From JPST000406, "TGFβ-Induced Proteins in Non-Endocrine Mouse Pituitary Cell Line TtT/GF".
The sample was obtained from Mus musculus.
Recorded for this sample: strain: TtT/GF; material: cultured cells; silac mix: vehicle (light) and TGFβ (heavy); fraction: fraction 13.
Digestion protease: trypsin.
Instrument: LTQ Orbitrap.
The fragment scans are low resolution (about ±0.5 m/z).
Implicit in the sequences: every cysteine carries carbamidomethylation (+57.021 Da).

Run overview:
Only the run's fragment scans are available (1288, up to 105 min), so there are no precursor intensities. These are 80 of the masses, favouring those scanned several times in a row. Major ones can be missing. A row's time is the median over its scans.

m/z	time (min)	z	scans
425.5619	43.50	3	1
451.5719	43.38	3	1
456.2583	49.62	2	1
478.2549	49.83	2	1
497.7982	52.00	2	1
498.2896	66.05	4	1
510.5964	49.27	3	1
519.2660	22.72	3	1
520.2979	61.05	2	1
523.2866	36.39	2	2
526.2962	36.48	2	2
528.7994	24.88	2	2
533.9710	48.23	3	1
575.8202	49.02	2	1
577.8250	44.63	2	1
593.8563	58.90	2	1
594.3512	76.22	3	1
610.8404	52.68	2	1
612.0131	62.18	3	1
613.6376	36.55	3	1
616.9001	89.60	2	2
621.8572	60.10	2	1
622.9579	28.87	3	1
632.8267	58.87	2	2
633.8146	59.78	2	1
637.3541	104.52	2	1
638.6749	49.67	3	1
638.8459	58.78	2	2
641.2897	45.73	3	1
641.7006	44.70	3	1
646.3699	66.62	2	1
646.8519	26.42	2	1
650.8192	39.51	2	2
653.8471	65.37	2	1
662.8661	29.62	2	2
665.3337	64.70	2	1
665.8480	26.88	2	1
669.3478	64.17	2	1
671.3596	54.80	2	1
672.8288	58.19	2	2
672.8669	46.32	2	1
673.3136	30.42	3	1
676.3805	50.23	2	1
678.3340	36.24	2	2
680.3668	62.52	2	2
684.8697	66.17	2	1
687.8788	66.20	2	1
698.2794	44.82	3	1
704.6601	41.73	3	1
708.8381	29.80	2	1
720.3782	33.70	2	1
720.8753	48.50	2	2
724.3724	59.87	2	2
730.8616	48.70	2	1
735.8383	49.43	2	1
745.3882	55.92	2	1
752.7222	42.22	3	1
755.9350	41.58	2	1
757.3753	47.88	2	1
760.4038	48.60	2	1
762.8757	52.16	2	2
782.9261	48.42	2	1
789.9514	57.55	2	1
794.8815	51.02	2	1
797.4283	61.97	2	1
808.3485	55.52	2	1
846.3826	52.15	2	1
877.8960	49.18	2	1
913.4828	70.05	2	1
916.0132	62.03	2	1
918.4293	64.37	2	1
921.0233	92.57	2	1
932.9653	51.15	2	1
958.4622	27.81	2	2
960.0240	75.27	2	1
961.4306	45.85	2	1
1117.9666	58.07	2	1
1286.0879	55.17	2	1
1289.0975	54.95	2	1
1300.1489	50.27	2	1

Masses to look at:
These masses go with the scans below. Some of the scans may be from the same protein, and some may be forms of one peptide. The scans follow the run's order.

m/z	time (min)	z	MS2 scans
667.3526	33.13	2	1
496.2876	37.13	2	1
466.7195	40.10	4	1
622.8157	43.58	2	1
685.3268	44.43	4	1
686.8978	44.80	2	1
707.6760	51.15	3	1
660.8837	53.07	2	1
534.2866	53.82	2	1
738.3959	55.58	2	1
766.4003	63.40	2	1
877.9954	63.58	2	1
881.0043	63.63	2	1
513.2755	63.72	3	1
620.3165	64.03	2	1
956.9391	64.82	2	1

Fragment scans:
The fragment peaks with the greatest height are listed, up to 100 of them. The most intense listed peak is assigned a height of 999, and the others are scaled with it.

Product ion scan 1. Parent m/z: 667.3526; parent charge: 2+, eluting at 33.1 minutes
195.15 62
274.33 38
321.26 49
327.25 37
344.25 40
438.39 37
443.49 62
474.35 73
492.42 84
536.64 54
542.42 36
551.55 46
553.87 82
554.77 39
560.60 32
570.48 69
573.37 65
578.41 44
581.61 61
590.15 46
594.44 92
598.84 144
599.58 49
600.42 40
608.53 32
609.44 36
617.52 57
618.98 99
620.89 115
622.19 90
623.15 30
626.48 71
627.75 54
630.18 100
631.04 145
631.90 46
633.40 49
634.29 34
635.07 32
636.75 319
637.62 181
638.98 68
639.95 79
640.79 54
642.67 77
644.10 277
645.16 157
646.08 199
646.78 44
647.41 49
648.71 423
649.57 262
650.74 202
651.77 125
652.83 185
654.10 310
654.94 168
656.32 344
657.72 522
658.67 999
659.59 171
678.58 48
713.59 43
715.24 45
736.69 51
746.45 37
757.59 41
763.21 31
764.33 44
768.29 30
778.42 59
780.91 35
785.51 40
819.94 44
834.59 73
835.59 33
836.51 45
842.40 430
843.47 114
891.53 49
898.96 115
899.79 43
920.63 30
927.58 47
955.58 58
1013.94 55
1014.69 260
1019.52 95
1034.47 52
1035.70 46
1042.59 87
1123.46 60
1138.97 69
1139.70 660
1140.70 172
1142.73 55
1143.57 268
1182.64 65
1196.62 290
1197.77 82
Candidate: HGPSLGENVVYR[Label:13C(6)]
Certainty: confident, 99%
Alternative assignments: none
Peaks accounted for:
b2+ 195.15
y2+ 344.25
b5-H2O+ 474.35
b5+ 492.42
y4+ 542.42
y11++ 598.84
y5+ 656.32
precursor-H2O++ 658.67
y6+ 785.51
y7+ 842.40
y7+ M+1 843.47
b9+ 891.53
y8+ 955.58
y9+ 1042.59
y10+ 1139.70
y10+ M+1 1140.70
y11+ 1196.62
y11+ M+1 1197.77

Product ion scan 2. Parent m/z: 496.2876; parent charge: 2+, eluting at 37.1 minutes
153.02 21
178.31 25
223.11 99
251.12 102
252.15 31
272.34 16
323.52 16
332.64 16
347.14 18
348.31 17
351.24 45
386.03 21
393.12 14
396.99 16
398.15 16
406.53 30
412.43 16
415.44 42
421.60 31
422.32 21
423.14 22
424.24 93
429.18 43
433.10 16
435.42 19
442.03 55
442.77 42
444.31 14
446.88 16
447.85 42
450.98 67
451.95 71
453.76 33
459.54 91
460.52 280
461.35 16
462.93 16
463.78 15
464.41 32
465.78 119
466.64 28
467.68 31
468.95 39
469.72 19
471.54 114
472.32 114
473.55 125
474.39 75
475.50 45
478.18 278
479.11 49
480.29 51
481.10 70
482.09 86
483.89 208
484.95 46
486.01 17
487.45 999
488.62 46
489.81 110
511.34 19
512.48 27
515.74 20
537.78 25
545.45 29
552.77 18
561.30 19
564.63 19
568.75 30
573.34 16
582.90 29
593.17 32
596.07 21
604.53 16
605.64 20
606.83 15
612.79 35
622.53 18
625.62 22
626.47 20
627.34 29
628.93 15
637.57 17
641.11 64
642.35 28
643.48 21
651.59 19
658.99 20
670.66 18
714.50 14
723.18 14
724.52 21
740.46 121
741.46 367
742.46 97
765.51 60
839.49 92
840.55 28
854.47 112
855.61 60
Candidate: HINFEVVK[Label:13C(6)]
Certainty: confident, 99%
Alternative assignments: none
Peaks accounted for:
a2+ 223.11
b2+ 251.12
y2+ 252.15
y3+ 351.24
y4+ 480.29
precursor-H2O++ 487.45
y5+ 627.34
b6+ 740.46
y6+ 741.46
y6+ M+1 742.46
b7+ 839.49
b7+ M+1 840.55
y7+ 854.47
y7+ M+1 855.61

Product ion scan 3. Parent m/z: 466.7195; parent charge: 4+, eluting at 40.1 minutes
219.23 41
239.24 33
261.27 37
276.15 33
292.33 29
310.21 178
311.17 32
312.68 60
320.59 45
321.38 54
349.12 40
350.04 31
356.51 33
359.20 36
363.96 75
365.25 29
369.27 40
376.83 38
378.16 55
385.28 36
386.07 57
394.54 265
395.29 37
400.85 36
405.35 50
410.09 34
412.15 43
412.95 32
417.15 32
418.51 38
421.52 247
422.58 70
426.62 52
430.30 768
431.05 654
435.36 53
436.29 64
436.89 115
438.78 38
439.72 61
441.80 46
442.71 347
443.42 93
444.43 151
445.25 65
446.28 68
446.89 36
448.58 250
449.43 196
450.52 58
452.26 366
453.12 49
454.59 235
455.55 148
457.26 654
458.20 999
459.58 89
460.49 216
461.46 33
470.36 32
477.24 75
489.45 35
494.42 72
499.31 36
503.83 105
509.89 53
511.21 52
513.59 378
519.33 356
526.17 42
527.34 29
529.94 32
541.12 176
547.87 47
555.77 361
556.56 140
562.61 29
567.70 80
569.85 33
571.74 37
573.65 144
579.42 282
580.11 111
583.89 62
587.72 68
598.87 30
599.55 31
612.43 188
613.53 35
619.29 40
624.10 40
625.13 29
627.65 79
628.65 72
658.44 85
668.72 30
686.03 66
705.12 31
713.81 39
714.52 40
Candidate: not identified

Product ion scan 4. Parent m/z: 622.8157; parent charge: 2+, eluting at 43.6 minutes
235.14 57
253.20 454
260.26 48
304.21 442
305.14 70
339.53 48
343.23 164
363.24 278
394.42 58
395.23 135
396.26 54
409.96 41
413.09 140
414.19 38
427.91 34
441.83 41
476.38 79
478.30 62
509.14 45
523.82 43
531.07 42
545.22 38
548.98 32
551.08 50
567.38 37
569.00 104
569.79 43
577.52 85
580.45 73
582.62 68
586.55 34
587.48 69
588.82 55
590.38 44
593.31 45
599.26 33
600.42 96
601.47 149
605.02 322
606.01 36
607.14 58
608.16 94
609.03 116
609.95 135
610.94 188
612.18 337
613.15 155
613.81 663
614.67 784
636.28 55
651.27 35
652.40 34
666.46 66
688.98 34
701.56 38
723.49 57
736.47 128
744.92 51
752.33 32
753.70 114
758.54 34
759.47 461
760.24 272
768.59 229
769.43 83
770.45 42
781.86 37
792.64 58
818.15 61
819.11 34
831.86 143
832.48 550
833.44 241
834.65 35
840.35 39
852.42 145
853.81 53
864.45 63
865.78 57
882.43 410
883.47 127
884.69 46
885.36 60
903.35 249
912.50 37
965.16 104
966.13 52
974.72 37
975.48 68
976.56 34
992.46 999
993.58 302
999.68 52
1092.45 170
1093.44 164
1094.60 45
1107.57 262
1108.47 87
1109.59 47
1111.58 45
Candidate: HDCPVCLPLK[Label:13C(6)]
Certainty: confident, 99%
Alternative assignments: none
Peaks accounted for:
b2-H2O+ 235.14
b2+ 253.20
y3+ 363.24
b3-H2O+ 395.23
b3+ 413.09
b3+ M+1 414.19
y4+ 476.38
precursor-H2O++ 613.81
precursor-NH3++ 614.67
y5+ 636.28
y7+ 832.48
y7+ M+1 833.44
b7+ 882.43
b7+ M+1 883.47
y8-NH3+ 975.48
y8-NH3+ M+1 976.56
y8+ 992.46
y8+ M+1 993.58
b9+ 1092.45
y9+ 1107.57
y9+ M+1 1108.47

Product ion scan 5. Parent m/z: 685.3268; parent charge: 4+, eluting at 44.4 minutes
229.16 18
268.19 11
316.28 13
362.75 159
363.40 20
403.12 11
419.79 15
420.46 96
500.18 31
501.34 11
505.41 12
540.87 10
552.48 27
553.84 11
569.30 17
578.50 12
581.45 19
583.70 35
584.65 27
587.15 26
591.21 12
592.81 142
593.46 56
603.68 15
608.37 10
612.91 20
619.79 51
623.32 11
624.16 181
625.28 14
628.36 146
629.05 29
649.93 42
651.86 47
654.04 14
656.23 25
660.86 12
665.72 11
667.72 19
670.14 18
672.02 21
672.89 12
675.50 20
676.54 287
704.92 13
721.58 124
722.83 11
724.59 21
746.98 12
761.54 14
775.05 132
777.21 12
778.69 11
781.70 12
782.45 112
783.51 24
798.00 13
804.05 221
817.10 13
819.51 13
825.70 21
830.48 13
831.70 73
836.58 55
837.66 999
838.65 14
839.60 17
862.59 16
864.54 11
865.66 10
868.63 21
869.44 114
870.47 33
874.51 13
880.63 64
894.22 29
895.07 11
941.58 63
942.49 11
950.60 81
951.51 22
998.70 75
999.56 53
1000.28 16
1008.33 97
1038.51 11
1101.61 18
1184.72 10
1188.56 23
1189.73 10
Candidate: VETSCSQCGAHLGHIFDDGPR[Label:13C(6)]PTGK[Label:13C(6)]
Certainty: confident, 99%
Alternative assignments: none
Peaks accounted for:
y7++ 362.75
y8++ 420.46
y5-H2O+ 552.48
y12++ 676.54
y20+++ 721.58
y7+ 724.59
y21+++ 775.05
y22+++ 804.05
y23+++ 837.66
y24+++ 880.63
y17++ 894.22
b17-H2O++ 941.58
b17++ 950.60
b18++ 1008.33

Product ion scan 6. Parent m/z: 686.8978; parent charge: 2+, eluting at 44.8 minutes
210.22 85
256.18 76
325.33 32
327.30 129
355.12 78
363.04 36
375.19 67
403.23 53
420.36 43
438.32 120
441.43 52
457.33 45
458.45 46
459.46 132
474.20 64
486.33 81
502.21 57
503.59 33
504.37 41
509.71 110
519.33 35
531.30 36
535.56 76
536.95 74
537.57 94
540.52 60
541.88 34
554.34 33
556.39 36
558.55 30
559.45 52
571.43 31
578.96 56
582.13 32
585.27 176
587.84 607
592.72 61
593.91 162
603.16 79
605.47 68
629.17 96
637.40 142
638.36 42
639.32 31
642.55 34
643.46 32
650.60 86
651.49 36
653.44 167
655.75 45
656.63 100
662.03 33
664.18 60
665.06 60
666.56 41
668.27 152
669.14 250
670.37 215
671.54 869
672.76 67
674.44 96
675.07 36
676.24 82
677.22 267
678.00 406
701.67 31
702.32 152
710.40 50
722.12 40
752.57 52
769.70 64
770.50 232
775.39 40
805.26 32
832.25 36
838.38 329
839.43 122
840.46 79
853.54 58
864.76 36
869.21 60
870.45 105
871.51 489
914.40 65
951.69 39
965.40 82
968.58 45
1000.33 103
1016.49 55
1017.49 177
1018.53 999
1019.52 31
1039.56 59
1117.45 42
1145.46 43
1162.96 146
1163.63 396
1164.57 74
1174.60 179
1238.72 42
Candidate: VVGVFTVPDK[Label:13C(6)]DGK[Label:13C(6)]
Certainty: confident, 99%
Alternative assignments: none
Peaks accounted for:
y2+ 210.22
b3+ 256.18
y3+ 325.33
a4+ or y6-H2O++ 327.30
y4+ 459.46
b5+ 502.21
y9++ 509.71
y5-H2O+ 556.39
b6-H2O+ 585.27
y11++ 587.84
y12++ 637.40
y6-H2O+ 653.44
y6+ 671.54
a7+ 674.44
precursor-H2O++ 678.00
b7+ 702.32
y7+ 770.50
y8-H2O+ 853.54
y8+ 871.51
y9+ 1018.53
y9+ M+1 1019.52
b11+ 1163.63
b11+ M+1 1164.57
y11+ 1174.60

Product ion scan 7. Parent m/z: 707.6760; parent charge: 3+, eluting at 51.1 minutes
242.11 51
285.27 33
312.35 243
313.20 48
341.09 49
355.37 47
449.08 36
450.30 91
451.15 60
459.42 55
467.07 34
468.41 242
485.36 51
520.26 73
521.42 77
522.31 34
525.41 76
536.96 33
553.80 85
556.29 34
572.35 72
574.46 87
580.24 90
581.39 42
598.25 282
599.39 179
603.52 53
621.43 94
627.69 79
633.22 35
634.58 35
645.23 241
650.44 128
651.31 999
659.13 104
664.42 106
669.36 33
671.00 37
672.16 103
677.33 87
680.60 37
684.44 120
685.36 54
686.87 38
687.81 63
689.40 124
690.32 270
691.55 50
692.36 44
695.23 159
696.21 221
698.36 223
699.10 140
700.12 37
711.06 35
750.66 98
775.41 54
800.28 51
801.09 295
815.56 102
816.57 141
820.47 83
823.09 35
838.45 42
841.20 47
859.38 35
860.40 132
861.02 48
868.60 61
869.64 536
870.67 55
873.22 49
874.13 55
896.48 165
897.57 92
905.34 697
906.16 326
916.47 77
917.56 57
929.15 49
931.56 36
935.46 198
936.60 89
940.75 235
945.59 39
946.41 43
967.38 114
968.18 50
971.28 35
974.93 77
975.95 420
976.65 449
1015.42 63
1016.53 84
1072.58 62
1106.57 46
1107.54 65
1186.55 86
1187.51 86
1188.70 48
Candidate: AVAAAHTFFVGNPEHMEMR[Label:13C(6)]
Certainty: confident, 99%
Alternative assignments: none
Peaks accounted for:
b3+ 242.11
y2+ 312.35
y7++ 468.41
b6+ 521.42
b6+ M+1 522.31
b11++ 536.96
y9++ 553.80
y4+ 572.35
y14+++ 580.24
y17+++ 651.31
y12++ 750.66
b15++ 775.41
y13++ 801.09
y6+ 838.45
y14-H2O++ 860.40
y14++ 869.64
b17++ or y15++ 905.34
b9+ 916.47
b9+ M+1 917.56
y7+ 935.46
y7+ M+1 936.60
y16++ 940.75
y17++ 975.95
b10+ 1015.42
y18-H2O++ 1016.53
b11+ 1072.58
y9+ 1106.57
b12+ 1186.55

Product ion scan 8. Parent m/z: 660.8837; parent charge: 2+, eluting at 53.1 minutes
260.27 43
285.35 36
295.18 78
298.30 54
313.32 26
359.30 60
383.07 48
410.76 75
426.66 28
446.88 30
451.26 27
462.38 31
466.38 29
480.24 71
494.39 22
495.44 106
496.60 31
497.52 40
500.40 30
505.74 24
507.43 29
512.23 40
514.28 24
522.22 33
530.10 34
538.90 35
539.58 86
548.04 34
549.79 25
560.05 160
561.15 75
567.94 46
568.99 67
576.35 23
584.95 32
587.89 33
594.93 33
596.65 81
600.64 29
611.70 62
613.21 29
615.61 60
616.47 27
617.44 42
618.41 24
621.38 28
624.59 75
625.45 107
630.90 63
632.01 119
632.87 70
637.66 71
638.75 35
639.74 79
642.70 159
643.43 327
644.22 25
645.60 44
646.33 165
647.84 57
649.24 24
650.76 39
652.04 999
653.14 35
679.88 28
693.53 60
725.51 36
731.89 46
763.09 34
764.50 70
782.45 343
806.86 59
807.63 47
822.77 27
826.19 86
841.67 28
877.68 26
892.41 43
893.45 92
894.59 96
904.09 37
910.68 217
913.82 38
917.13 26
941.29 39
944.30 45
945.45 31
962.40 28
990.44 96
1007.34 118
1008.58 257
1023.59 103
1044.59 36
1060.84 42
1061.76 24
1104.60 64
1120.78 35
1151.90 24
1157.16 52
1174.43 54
Candidate: ALLLQGTESLNR[Label:13C(6)]
Certainty: confident, 99%
Alternative assignments: none
Peaks accounted for:
y2+ 295.18
b3+ 298.30
y4+ 495.44
y4+ M+1 496.60
b5+ 539.58
y10-H2O++ 560.05
b6+ 596.65
y5+ 624.59
y11++ 625.45
precursor-H2O++ 652.04
y6+ 725.51
y7-H2O+ 764.50
y7+ 782.45
y8-NH3+ 893.45
y8+ 910.68
b10-H2O+ 1008.58
y9+ 1023.59

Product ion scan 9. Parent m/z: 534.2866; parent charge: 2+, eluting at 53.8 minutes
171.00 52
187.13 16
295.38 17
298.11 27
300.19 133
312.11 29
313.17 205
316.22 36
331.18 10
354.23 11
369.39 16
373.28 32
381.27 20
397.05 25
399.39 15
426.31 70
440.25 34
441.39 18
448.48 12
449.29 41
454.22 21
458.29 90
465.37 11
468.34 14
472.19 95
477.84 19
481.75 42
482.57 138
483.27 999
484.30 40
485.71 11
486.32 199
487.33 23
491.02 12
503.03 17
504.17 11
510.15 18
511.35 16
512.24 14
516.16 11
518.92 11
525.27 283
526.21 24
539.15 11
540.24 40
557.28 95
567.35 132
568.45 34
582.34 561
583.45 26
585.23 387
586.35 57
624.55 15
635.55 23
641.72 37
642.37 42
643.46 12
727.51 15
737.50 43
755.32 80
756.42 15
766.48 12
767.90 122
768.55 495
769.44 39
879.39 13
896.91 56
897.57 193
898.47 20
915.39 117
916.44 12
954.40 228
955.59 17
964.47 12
Candidate: LGEWVGLCK[Label:13C(6)]
Certainty: confident, 99%
Alternative assignments: none
Peaks accounted for:
b2+ 171.00
b3+ 300.19
y2+ 313.17
y3+ 426.31
y7++ 449.29
a4+ 458.29
y4+ 483.27
y4+ M+1 484.30
b4+ 486.32
b4+ M+1 487.33
precursor-H2O++ 525.27
a5+ 557.28
b5-H2O+ 567.35
b5-H2O+ M+1 568.45
y5+ 582.34
y5+ M+1 583.45
b5+ 585.23
b5+ M+1 586.35
b6+ 642.37
b6+ M+1 643.46
b7-H2O+ 737.50
b7+ 755.32
b7+ M+1 756.42
y6+ 768.55
y6+ M+1 769.44
y7+ 897.57
y7+ M+1 898.47
b8+ 915.39
b8+ M+1 916.44
y8+ 954.40
y8+ M+1 955.59

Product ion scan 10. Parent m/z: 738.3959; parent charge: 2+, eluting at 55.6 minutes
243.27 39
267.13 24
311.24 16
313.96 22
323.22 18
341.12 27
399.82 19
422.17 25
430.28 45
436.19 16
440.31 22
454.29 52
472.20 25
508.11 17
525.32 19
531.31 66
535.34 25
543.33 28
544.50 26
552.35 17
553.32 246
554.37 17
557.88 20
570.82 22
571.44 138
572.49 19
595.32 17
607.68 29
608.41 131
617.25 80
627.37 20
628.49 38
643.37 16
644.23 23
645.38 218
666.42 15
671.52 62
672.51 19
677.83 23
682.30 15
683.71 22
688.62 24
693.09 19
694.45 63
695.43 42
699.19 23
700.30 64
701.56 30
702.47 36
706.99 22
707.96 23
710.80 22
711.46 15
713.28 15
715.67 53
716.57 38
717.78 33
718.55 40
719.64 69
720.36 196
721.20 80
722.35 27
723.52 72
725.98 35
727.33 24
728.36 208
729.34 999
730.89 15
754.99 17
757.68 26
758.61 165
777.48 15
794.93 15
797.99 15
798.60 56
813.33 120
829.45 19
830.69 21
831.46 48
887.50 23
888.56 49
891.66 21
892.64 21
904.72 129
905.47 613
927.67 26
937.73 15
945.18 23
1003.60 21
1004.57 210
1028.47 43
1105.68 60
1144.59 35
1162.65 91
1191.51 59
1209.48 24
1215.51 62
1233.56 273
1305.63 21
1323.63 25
Candidate: LEAGTVFINTYNK[Label:13C(6)]
Certainty: confident, 99%
Alternative assignments: none
Peaks accounted for:
b2+ 243.27
y2+ 267.13
y3+ 430.28
b5-H2O+ 454.29
b5+ 472.20
y4+ 531.31
a6+ 543.33
b6-H2O+ or y9++ 553.32
b6+ 571.44
b6+ M+1 572.49
y11-H2O++ 608.41
y5-H2O+ 627.37
y5+ 645.38
b7-H2O+ 700.30
b7+ 718.55
precursor-H2O++ 729.34
y6+ 758.61
b8+ 831.46
y7-H2O+ 887.50
y7-NH3+ 888.56
y7+ 905.47
y8+ 1004.57
y9+ 1105.68
y10-H2O+ 1144.59
y10+ 1162.65
y11+ 1233.56
b12-H2O+ 1305.63
b12+ 1323.63

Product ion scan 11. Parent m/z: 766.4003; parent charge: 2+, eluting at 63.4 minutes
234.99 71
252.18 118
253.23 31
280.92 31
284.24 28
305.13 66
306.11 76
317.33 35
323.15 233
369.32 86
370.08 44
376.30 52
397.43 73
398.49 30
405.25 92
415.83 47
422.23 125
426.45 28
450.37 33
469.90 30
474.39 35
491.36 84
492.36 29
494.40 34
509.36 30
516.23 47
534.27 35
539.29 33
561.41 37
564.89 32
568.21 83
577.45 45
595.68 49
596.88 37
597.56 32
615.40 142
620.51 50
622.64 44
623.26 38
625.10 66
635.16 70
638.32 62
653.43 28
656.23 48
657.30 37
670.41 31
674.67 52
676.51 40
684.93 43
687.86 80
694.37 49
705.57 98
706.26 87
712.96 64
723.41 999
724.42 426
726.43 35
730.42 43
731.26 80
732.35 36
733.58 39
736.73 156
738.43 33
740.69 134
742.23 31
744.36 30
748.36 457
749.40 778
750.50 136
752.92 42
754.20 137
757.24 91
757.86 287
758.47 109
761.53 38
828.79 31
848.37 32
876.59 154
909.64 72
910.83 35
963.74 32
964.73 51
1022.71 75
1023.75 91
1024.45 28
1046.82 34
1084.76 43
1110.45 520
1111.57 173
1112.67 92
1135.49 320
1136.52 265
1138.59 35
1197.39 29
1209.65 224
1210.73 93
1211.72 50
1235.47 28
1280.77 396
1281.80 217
Candidate: NHAVSFDPLFSAVK
Certainty: confident, 99%
Alternative assignments: none
Peaks accounted for:
b2-NH3+ 234.99
b2+ 252.18
b3-H2O+ 305.13
b3-NH3+ 306.11
y3+ 317.33
b3+ 323.15
b4-NH3+ 405.25
b4+ 422.23
b5-H2O+ or b9++ 491.36
b5+ 509.36
y5-NH3+ 534.27
b6-H2O+ 638.32
b6+ 656.23
b7-NH3+ 754.20
precursor-H2O++ 757.24
y7+ 761.53
y8+ 876.59
y9+ 1023.75
y10+ 1110.45
y11+ 1209.65
y11+ M+1 1210.73
y12+ 1280.77
y12+ M+1 1281.80

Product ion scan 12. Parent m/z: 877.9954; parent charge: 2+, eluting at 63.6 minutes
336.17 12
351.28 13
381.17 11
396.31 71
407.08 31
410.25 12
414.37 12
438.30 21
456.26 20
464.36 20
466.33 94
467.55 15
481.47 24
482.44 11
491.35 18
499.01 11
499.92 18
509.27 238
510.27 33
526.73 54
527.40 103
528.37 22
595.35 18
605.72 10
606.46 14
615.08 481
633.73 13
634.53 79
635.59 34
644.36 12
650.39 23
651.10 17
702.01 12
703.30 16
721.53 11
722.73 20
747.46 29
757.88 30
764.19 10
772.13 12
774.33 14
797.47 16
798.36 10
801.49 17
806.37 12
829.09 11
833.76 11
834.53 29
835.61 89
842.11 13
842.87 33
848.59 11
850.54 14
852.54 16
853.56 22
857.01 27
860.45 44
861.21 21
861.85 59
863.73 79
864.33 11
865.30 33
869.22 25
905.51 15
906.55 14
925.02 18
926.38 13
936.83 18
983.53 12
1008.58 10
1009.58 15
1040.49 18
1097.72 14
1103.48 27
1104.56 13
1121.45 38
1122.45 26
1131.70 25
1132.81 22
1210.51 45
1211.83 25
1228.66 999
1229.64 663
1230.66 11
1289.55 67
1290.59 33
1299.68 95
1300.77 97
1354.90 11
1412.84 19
Candidate: AGLTLAPPEGTLPAPPPR
Certainty: confident, 99%
Alternative assignments: none
Peaks accounted for:
b5-H2O+ 438.30
y4+ 466.33
b6-H2O+ 509.27
b6-H2O+ M+1 510.27
b6+ 527.40
b6+ M+1 528.37
y12++ 615.08
y6+ 634.53
y6+ M+1 635.59
y13++ 650.39
y7+ 747.46
precursor-H2O++ 869.22
b12-H2O+ 1103.48
b12-H2O+ M+1 1104.56
b12+ 1121.45
b12+ M+1 1122.45
y11+ 1131.70
y11+ M+1 1132.81
y12-H2O+ 1210.51
y12+ 1228.66
y12+ M+1 1229.64
b14+ 1289.55
b14+ M+1 1290.59
y13+ 1299.68
y13+ M+1 1300.77

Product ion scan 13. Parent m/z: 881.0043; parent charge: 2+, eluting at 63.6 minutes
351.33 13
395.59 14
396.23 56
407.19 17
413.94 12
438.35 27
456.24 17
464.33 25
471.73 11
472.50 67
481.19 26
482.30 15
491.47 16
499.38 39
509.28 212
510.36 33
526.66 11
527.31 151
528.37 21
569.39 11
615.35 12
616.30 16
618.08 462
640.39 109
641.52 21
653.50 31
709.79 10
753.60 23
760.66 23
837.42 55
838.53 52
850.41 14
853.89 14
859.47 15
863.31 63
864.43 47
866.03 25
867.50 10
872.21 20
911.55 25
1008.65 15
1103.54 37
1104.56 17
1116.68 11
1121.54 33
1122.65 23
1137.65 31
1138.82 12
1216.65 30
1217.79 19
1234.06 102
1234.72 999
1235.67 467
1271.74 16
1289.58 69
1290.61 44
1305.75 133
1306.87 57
Compared with scan 12, this peptide measures about 6.02 Da heavier. Recurring here: scan 12's b6+, b12+ and b14+. Shifted by that mass: that scan's y4+ to 472.50, y6+ to 640.39, y7+ to 753.60, y11+ to 1137.65, y12+ to 1234.72.
Candidate: AGLTLAPPEGTLPAPPPR[Label:13C(6)]
Certainty: confident, 99%
Alternative assignments: none
Peaks accounted for:
b5-H2O+ 438.35
y4+ 472.50
a6+ 499.38
b6-H2O+ 509.28
b6-H2O+ M+1 510.36
b6+ 527.31
b6+ M+1 528.37
y12++ 618.08
y6+ 640.39
y6+ M+1 641.52
y13++ 653.50
y7+ 753.60
y15++ 760.66
y8-NH3+ 837.42
precursor-H2O++ 872.21
y9+ 911.55
b12-H2O+ 1103.54
b12-H2O+ M+1 1104.56
b12+ 1121.54
b12+ M+1 1122.65
y11+ 1137.65
y11+ M+1 1138.82
y12-H2O+ 1216.65
y12-H2O+ M+1 1217.79
y12+ 1234.72
y12+ M+1 1235.67
b14+ 1289.58
b14+ M+1 1290.61
y13+ 1305.75
y13+ M+1 1306.87

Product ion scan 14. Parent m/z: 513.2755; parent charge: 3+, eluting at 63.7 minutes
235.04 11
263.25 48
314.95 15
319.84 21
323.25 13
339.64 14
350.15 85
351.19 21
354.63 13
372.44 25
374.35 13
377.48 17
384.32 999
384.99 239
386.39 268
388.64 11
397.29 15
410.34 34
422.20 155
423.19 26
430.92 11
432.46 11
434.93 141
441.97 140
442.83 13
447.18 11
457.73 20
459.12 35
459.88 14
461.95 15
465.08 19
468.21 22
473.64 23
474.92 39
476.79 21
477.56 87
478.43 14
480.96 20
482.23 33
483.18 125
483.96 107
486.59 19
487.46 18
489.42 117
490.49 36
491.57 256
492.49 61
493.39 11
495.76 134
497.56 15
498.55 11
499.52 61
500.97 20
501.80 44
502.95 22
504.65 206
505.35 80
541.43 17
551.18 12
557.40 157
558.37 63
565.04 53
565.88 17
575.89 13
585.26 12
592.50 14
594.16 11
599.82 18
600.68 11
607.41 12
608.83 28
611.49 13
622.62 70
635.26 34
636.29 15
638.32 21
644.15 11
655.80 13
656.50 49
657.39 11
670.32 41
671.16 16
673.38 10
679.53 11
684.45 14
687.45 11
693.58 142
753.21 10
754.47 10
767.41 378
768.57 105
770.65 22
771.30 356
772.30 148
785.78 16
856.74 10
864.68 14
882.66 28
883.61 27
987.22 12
Against scan 11, the neutral mass is about 6.02 Da heavier. Recurring here: scan 11's b4+. Shifted by that mass: scan 11's y7+ to 767.41, y8+ to 882.66.
Candidate: NHAVSFDPLFSAVK[Label:13C(6)]
Certainty: confident, 99%
Alternative assignments: none
Peaks accounted for:
y7++ 384.32
b7++ 386.39
y4+ 410.34
b4+ 422.20
b4+ M+1 423.19
b8++ 434.93
y8++ 441.97
b9++ 491.57
y5+ 557.40
y5+ M+1 558.37
b10++ 565.04
b6-H2O+ 638.32
y6+ 670.32
y6+ M+1 671.16
b13++ 693.58
y7+ 767.41
y7+ M+1 768.57
b7+ 771.30
b7+ M+1 772.30
y8+ 882.66

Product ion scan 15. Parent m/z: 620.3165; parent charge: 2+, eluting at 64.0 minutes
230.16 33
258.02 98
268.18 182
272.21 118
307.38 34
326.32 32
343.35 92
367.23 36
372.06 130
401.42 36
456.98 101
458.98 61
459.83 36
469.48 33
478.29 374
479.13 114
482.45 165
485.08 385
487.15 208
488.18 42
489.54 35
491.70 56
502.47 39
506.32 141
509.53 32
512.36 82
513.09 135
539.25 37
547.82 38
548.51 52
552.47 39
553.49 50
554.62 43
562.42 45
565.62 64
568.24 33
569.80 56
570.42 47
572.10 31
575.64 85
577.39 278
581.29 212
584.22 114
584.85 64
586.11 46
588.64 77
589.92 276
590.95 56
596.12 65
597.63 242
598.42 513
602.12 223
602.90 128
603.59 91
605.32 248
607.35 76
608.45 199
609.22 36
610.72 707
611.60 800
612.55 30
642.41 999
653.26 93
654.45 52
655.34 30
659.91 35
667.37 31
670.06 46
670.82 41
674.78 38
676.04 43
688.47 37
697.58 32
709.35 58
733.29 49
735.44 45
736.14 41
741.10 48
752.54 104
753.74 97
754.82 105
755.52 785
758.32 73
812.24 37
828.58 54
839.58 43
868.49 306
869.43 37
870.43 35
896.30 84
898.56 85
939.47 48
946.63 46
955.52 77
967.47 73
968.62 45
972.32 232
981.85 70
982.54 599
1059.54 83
Candidate: AWNLICDVSR[Label:13C(6)]
Certainty: confident, 99%
Alternative assignments: none
Peaks accounted for:
a2+ 230.16
b2+ 258.02
y2+ 268.18
y3+ 367.23
b3+ 372.06
y4+ 482.45
b4+ 485.08
b5-NH3+ 581.29
b5+ 598.42
precursor-H2O++ 611.60
y5+ 642.41
y6+ 755.52
b6+ 758.32
y7+ 868.49
y7+ M+1 869.43
b8-NH3+ 955.52
b8+ 972.32
y8+ 982.54
b9+ 1059.54

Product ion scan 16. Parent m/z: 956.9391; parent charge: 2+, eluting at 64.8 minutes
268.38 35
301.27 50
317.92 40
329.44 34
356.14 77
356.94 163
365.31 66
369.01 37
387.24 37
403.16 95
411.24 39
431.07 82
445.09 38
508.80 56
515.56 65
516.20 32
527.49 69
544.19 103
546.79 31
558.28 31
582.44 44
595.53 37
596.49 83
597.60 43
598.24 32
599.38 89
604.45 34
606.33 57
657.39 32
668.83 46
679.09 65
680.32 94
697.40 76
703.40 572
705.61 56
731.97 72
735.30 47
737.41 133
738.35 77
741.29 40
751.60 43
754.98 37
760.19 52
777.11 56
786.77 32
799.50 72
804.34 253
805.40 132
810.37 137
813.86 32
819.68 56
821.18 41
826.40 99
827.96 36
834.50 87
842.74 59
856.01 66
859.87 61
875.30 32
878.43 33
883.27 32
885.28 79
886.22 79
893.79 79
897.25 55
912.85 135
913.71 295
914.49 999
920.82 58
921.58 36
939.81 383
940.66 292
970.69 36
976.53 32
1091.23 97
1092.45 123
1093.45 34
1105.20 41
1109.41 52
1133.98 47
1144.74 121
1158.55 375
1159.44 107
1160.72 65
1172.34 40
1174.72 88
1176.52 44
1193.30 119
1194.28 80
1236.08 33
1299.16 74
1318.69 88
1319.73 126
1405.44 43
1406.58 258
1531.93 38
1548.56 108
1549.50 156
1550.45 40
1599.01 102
Candidate: GSMTMSCPWATPQLPDK[Label:13C(6)]
Certainty: confident, 99%
Alternative assignments: none
Peaks accounted for:
y3+ 365.31
y5+ 606.33
y6+ 703.40
y7+ 804.34
y7+ M+1 805.40
y14-H2O++ 810.37
y8+ 875.30
b10-H2O+ 1091.23
b10+ 1109.41
y10+ 1158.55
y10+ M+1 1159.44
y11+ 1318.69
b14+ 1548.56

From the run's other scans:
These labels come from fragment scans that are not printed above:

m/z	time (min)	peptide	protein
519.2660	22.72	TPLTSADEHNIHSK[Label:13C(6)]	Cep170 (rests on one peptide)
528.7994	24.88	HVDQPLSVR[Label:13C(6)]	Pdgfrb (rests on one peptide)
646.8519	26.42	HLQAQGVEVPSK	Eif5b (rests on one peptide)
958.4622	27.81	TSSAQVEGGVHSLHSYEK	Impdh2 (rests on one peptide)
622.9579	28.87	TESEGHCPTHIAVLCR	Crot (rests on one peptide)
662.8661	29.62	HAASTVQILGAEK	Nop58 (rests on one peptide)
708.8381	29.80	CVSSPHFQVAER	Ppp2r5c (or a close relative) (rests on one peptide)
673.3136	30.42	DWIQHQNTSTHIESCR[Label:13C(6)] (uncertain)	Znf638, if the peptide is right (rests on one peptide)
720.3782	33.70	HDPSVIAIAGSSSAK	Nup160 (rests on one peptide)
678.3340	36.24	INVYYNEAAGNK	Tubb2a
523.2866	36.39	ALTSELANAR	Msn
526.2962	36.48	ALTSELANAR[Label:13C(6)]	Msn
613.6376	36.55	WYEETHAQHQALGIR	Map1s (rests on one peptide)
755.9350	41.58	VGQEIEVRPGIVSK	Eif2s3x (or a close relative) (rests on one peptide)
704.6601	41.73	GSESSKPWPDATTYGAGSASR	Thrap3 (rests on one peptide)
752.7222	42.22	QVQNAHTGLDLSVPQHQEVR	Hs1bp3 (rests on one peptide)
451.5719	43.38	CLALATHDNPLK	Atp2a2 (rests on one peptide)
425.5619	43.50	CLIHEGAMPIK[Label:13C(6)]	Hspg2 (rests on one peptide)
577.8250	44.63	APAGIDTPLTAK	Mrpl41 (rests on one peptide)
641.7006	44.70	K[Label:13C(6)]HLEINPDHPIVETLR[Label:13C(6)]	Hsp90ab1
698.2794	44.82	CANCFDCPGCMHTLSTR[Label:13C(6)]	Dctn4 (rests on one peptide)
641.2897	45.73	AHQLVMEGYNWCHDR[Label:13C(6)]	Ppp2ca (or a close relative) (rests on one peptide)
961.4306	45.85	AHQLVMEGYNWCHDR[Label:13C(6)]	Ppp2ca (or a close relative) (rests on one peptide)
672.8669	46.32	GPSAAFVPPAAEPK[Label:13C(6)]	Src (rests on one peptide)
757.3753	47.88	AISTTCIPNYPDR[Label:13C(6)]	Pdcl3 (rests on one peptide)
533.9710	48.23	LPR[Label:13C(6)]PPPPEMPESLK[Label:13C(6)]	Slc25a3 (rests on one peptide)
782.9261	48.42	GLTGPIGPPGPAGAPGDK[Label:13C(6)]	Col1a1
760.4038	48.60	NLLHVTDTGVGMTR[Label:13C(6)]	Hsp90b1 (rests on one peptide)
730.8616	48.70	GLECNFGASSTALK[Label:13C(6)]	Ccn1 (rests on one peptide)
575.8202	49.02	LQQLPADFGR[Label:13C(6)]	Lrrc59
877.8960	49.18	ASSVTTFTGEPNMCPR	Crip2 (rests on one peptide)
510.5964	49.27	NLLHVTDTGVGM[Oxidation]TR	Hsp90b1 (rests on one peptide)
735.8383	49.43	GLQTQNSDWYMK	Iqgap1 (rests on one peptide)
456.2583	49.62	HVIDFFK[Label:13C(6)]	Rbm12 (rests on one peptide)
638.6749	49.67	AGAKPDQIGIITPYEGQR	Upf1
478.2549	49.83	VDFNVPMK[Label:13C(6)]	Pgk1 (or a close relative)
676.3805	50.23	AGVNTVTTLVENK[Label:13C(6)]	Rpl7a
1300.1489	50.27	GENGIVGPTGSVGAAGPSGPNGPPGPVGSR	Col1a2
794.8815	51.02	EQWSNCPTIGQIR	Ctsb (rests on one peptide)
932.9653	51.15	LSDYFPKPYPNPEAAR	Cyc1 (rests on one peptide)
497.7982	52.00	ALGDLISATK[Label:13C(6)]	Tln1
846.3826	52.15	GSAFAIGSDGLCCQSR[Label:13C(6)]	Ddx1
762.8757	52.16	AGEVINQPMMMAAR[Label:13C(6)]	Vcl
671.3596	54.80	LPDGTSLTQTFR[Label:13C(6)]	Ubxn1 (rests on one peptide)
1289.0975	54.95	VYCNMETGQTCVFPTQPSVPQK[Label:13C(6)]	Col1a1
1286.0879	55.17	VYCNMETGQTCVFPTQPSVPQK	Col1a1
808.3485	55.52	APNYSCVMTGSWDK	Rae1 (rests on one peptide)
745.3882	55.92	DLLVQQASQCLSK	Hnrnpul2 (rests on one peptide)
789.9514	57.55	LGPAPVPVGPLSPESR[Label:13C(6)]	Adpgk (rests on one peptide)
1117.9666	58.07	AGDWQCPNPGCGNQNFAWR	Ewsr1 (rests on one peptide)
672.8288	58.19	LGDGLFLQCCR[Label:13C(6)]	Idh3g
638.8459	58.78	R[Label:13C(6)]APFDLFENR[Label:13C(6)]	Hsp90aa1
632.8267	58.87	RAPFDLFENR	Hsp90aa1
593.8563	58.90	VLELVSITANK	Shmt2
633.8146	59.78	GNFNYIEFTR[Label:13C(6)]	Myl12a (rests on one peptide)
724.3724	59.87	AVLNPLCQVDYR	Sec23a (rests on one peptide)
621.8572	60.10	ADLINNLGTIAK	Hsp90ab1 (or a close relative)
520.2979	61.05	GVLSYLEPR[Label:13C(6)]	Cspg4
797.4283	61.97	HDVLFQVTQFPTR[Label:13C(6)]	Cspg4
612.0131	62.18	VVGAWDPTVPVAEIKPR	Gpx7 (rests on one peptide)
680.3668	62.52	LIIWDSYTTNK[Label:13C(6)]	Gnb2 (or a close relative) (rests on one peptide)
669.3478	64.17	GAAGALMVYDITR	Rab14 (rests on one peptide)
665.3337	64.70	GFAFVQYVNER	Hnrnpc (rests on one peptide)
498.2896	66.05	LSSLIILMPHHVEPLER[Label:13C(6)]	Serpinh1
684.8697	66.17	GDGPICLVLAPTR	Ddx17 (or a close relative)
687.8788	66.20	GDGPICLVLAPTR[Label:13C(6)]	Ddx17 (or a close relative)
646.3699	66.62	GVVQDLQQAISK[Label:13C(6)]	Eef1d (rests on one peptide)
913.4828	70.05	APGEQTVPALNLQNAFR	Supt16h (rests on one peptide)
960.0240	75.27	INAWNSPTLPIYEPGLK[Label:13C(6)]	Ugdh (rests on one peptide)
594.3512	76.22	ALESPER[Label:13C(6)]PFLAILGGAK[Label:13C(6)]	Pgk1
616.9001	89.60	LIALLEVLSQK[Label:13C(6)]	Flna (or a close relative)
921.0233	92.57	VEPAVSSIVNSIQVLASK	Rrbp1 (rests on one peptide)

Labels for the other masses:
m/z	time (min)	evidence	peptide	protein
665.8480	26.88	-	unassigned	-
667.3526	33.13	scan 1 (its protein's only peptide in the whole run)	HGPSLGENVVYR[Label:13C(6)]	Lats1 (rests on one peptide)
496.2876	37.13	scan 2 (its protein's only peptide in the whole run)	HINFEVVK[Label:13C(6)]	Pelo (rests on one peptide)
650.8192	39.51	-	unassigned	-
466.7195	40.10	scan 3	unassigned	-
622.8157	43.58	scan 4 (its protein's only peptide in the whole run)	HDCPVCLPLK[Label:13C(6)]	Ep300 (or a close relative) (rests on one peptide)
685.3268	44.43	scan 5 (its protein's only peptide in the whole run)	VETSCSQCGAHLGHIFDDGPR[Label:13C(6)]PTGK[Label:13C(6)]	Msrb3 (rests on one peptide)
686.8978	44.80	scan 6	VVGVFTVPDK[Label:13C(6)]DGK[Label:13C(6)]	Aldh1l2
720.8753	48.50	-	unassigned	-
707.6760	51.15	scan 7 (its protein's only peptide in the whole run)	AVAAAHTFFVGNPEHMEMR[Label:13C(6)]	P3h1 (rests on one peptide)
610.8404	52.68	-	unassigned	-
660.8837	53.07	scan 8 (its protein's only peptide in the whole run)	ALLLQGTESLNR[Label:13C(6)]	Vti1b (rests on one peptide)
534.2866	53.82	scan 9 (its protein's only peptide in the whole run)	LGEWVGLCK[Label:13C(6)]	Rps12 (rests on one peptide)
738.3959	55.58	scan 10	LEAGTVFINTYNK[Label:13C(6)]	Aldh1l2
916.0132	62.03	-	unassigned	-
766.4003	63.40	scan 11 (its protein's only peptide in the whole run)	NHAVSFDPLFSAVK	Naalad2 (rests on one peptide)
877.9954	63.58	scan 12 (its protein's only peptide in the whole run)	AGLTLAPPEGTLPAPPPR	Tcirg1 (rests on one peptide)
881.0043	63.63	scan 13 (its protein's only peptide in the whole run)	AGLTLAPPEGTLPAPPPR[Label:13C(6)]	Tcirg1 (rests on one peptide)
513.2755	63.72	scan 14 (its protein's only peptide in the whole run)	NHAVSFDPLFSAVK[Label:13C(6)]	Naalad2 (rests on one peptide)
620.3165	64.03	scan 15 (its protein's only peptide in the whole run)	AWNLICDVSR[Label:13C(6)]	Rars1 (rests on one peptide)
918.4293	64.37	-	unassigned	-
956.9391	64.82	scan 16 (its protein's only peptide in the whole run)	GSMTMSCPWATPQLPDK[Label:13C(6)]	Mthfd1l (rests on one peptide)
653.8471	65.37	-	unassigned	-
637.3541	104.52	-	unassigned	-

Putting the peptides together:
- Scans 6 and 10: 2 peptides of Mitochondrial 10-formyltetrahydrofolate dehydrogenase (Aldh1l2, Q8K009). These scans cover residues 48-60 and 874-886 of its 923 residues.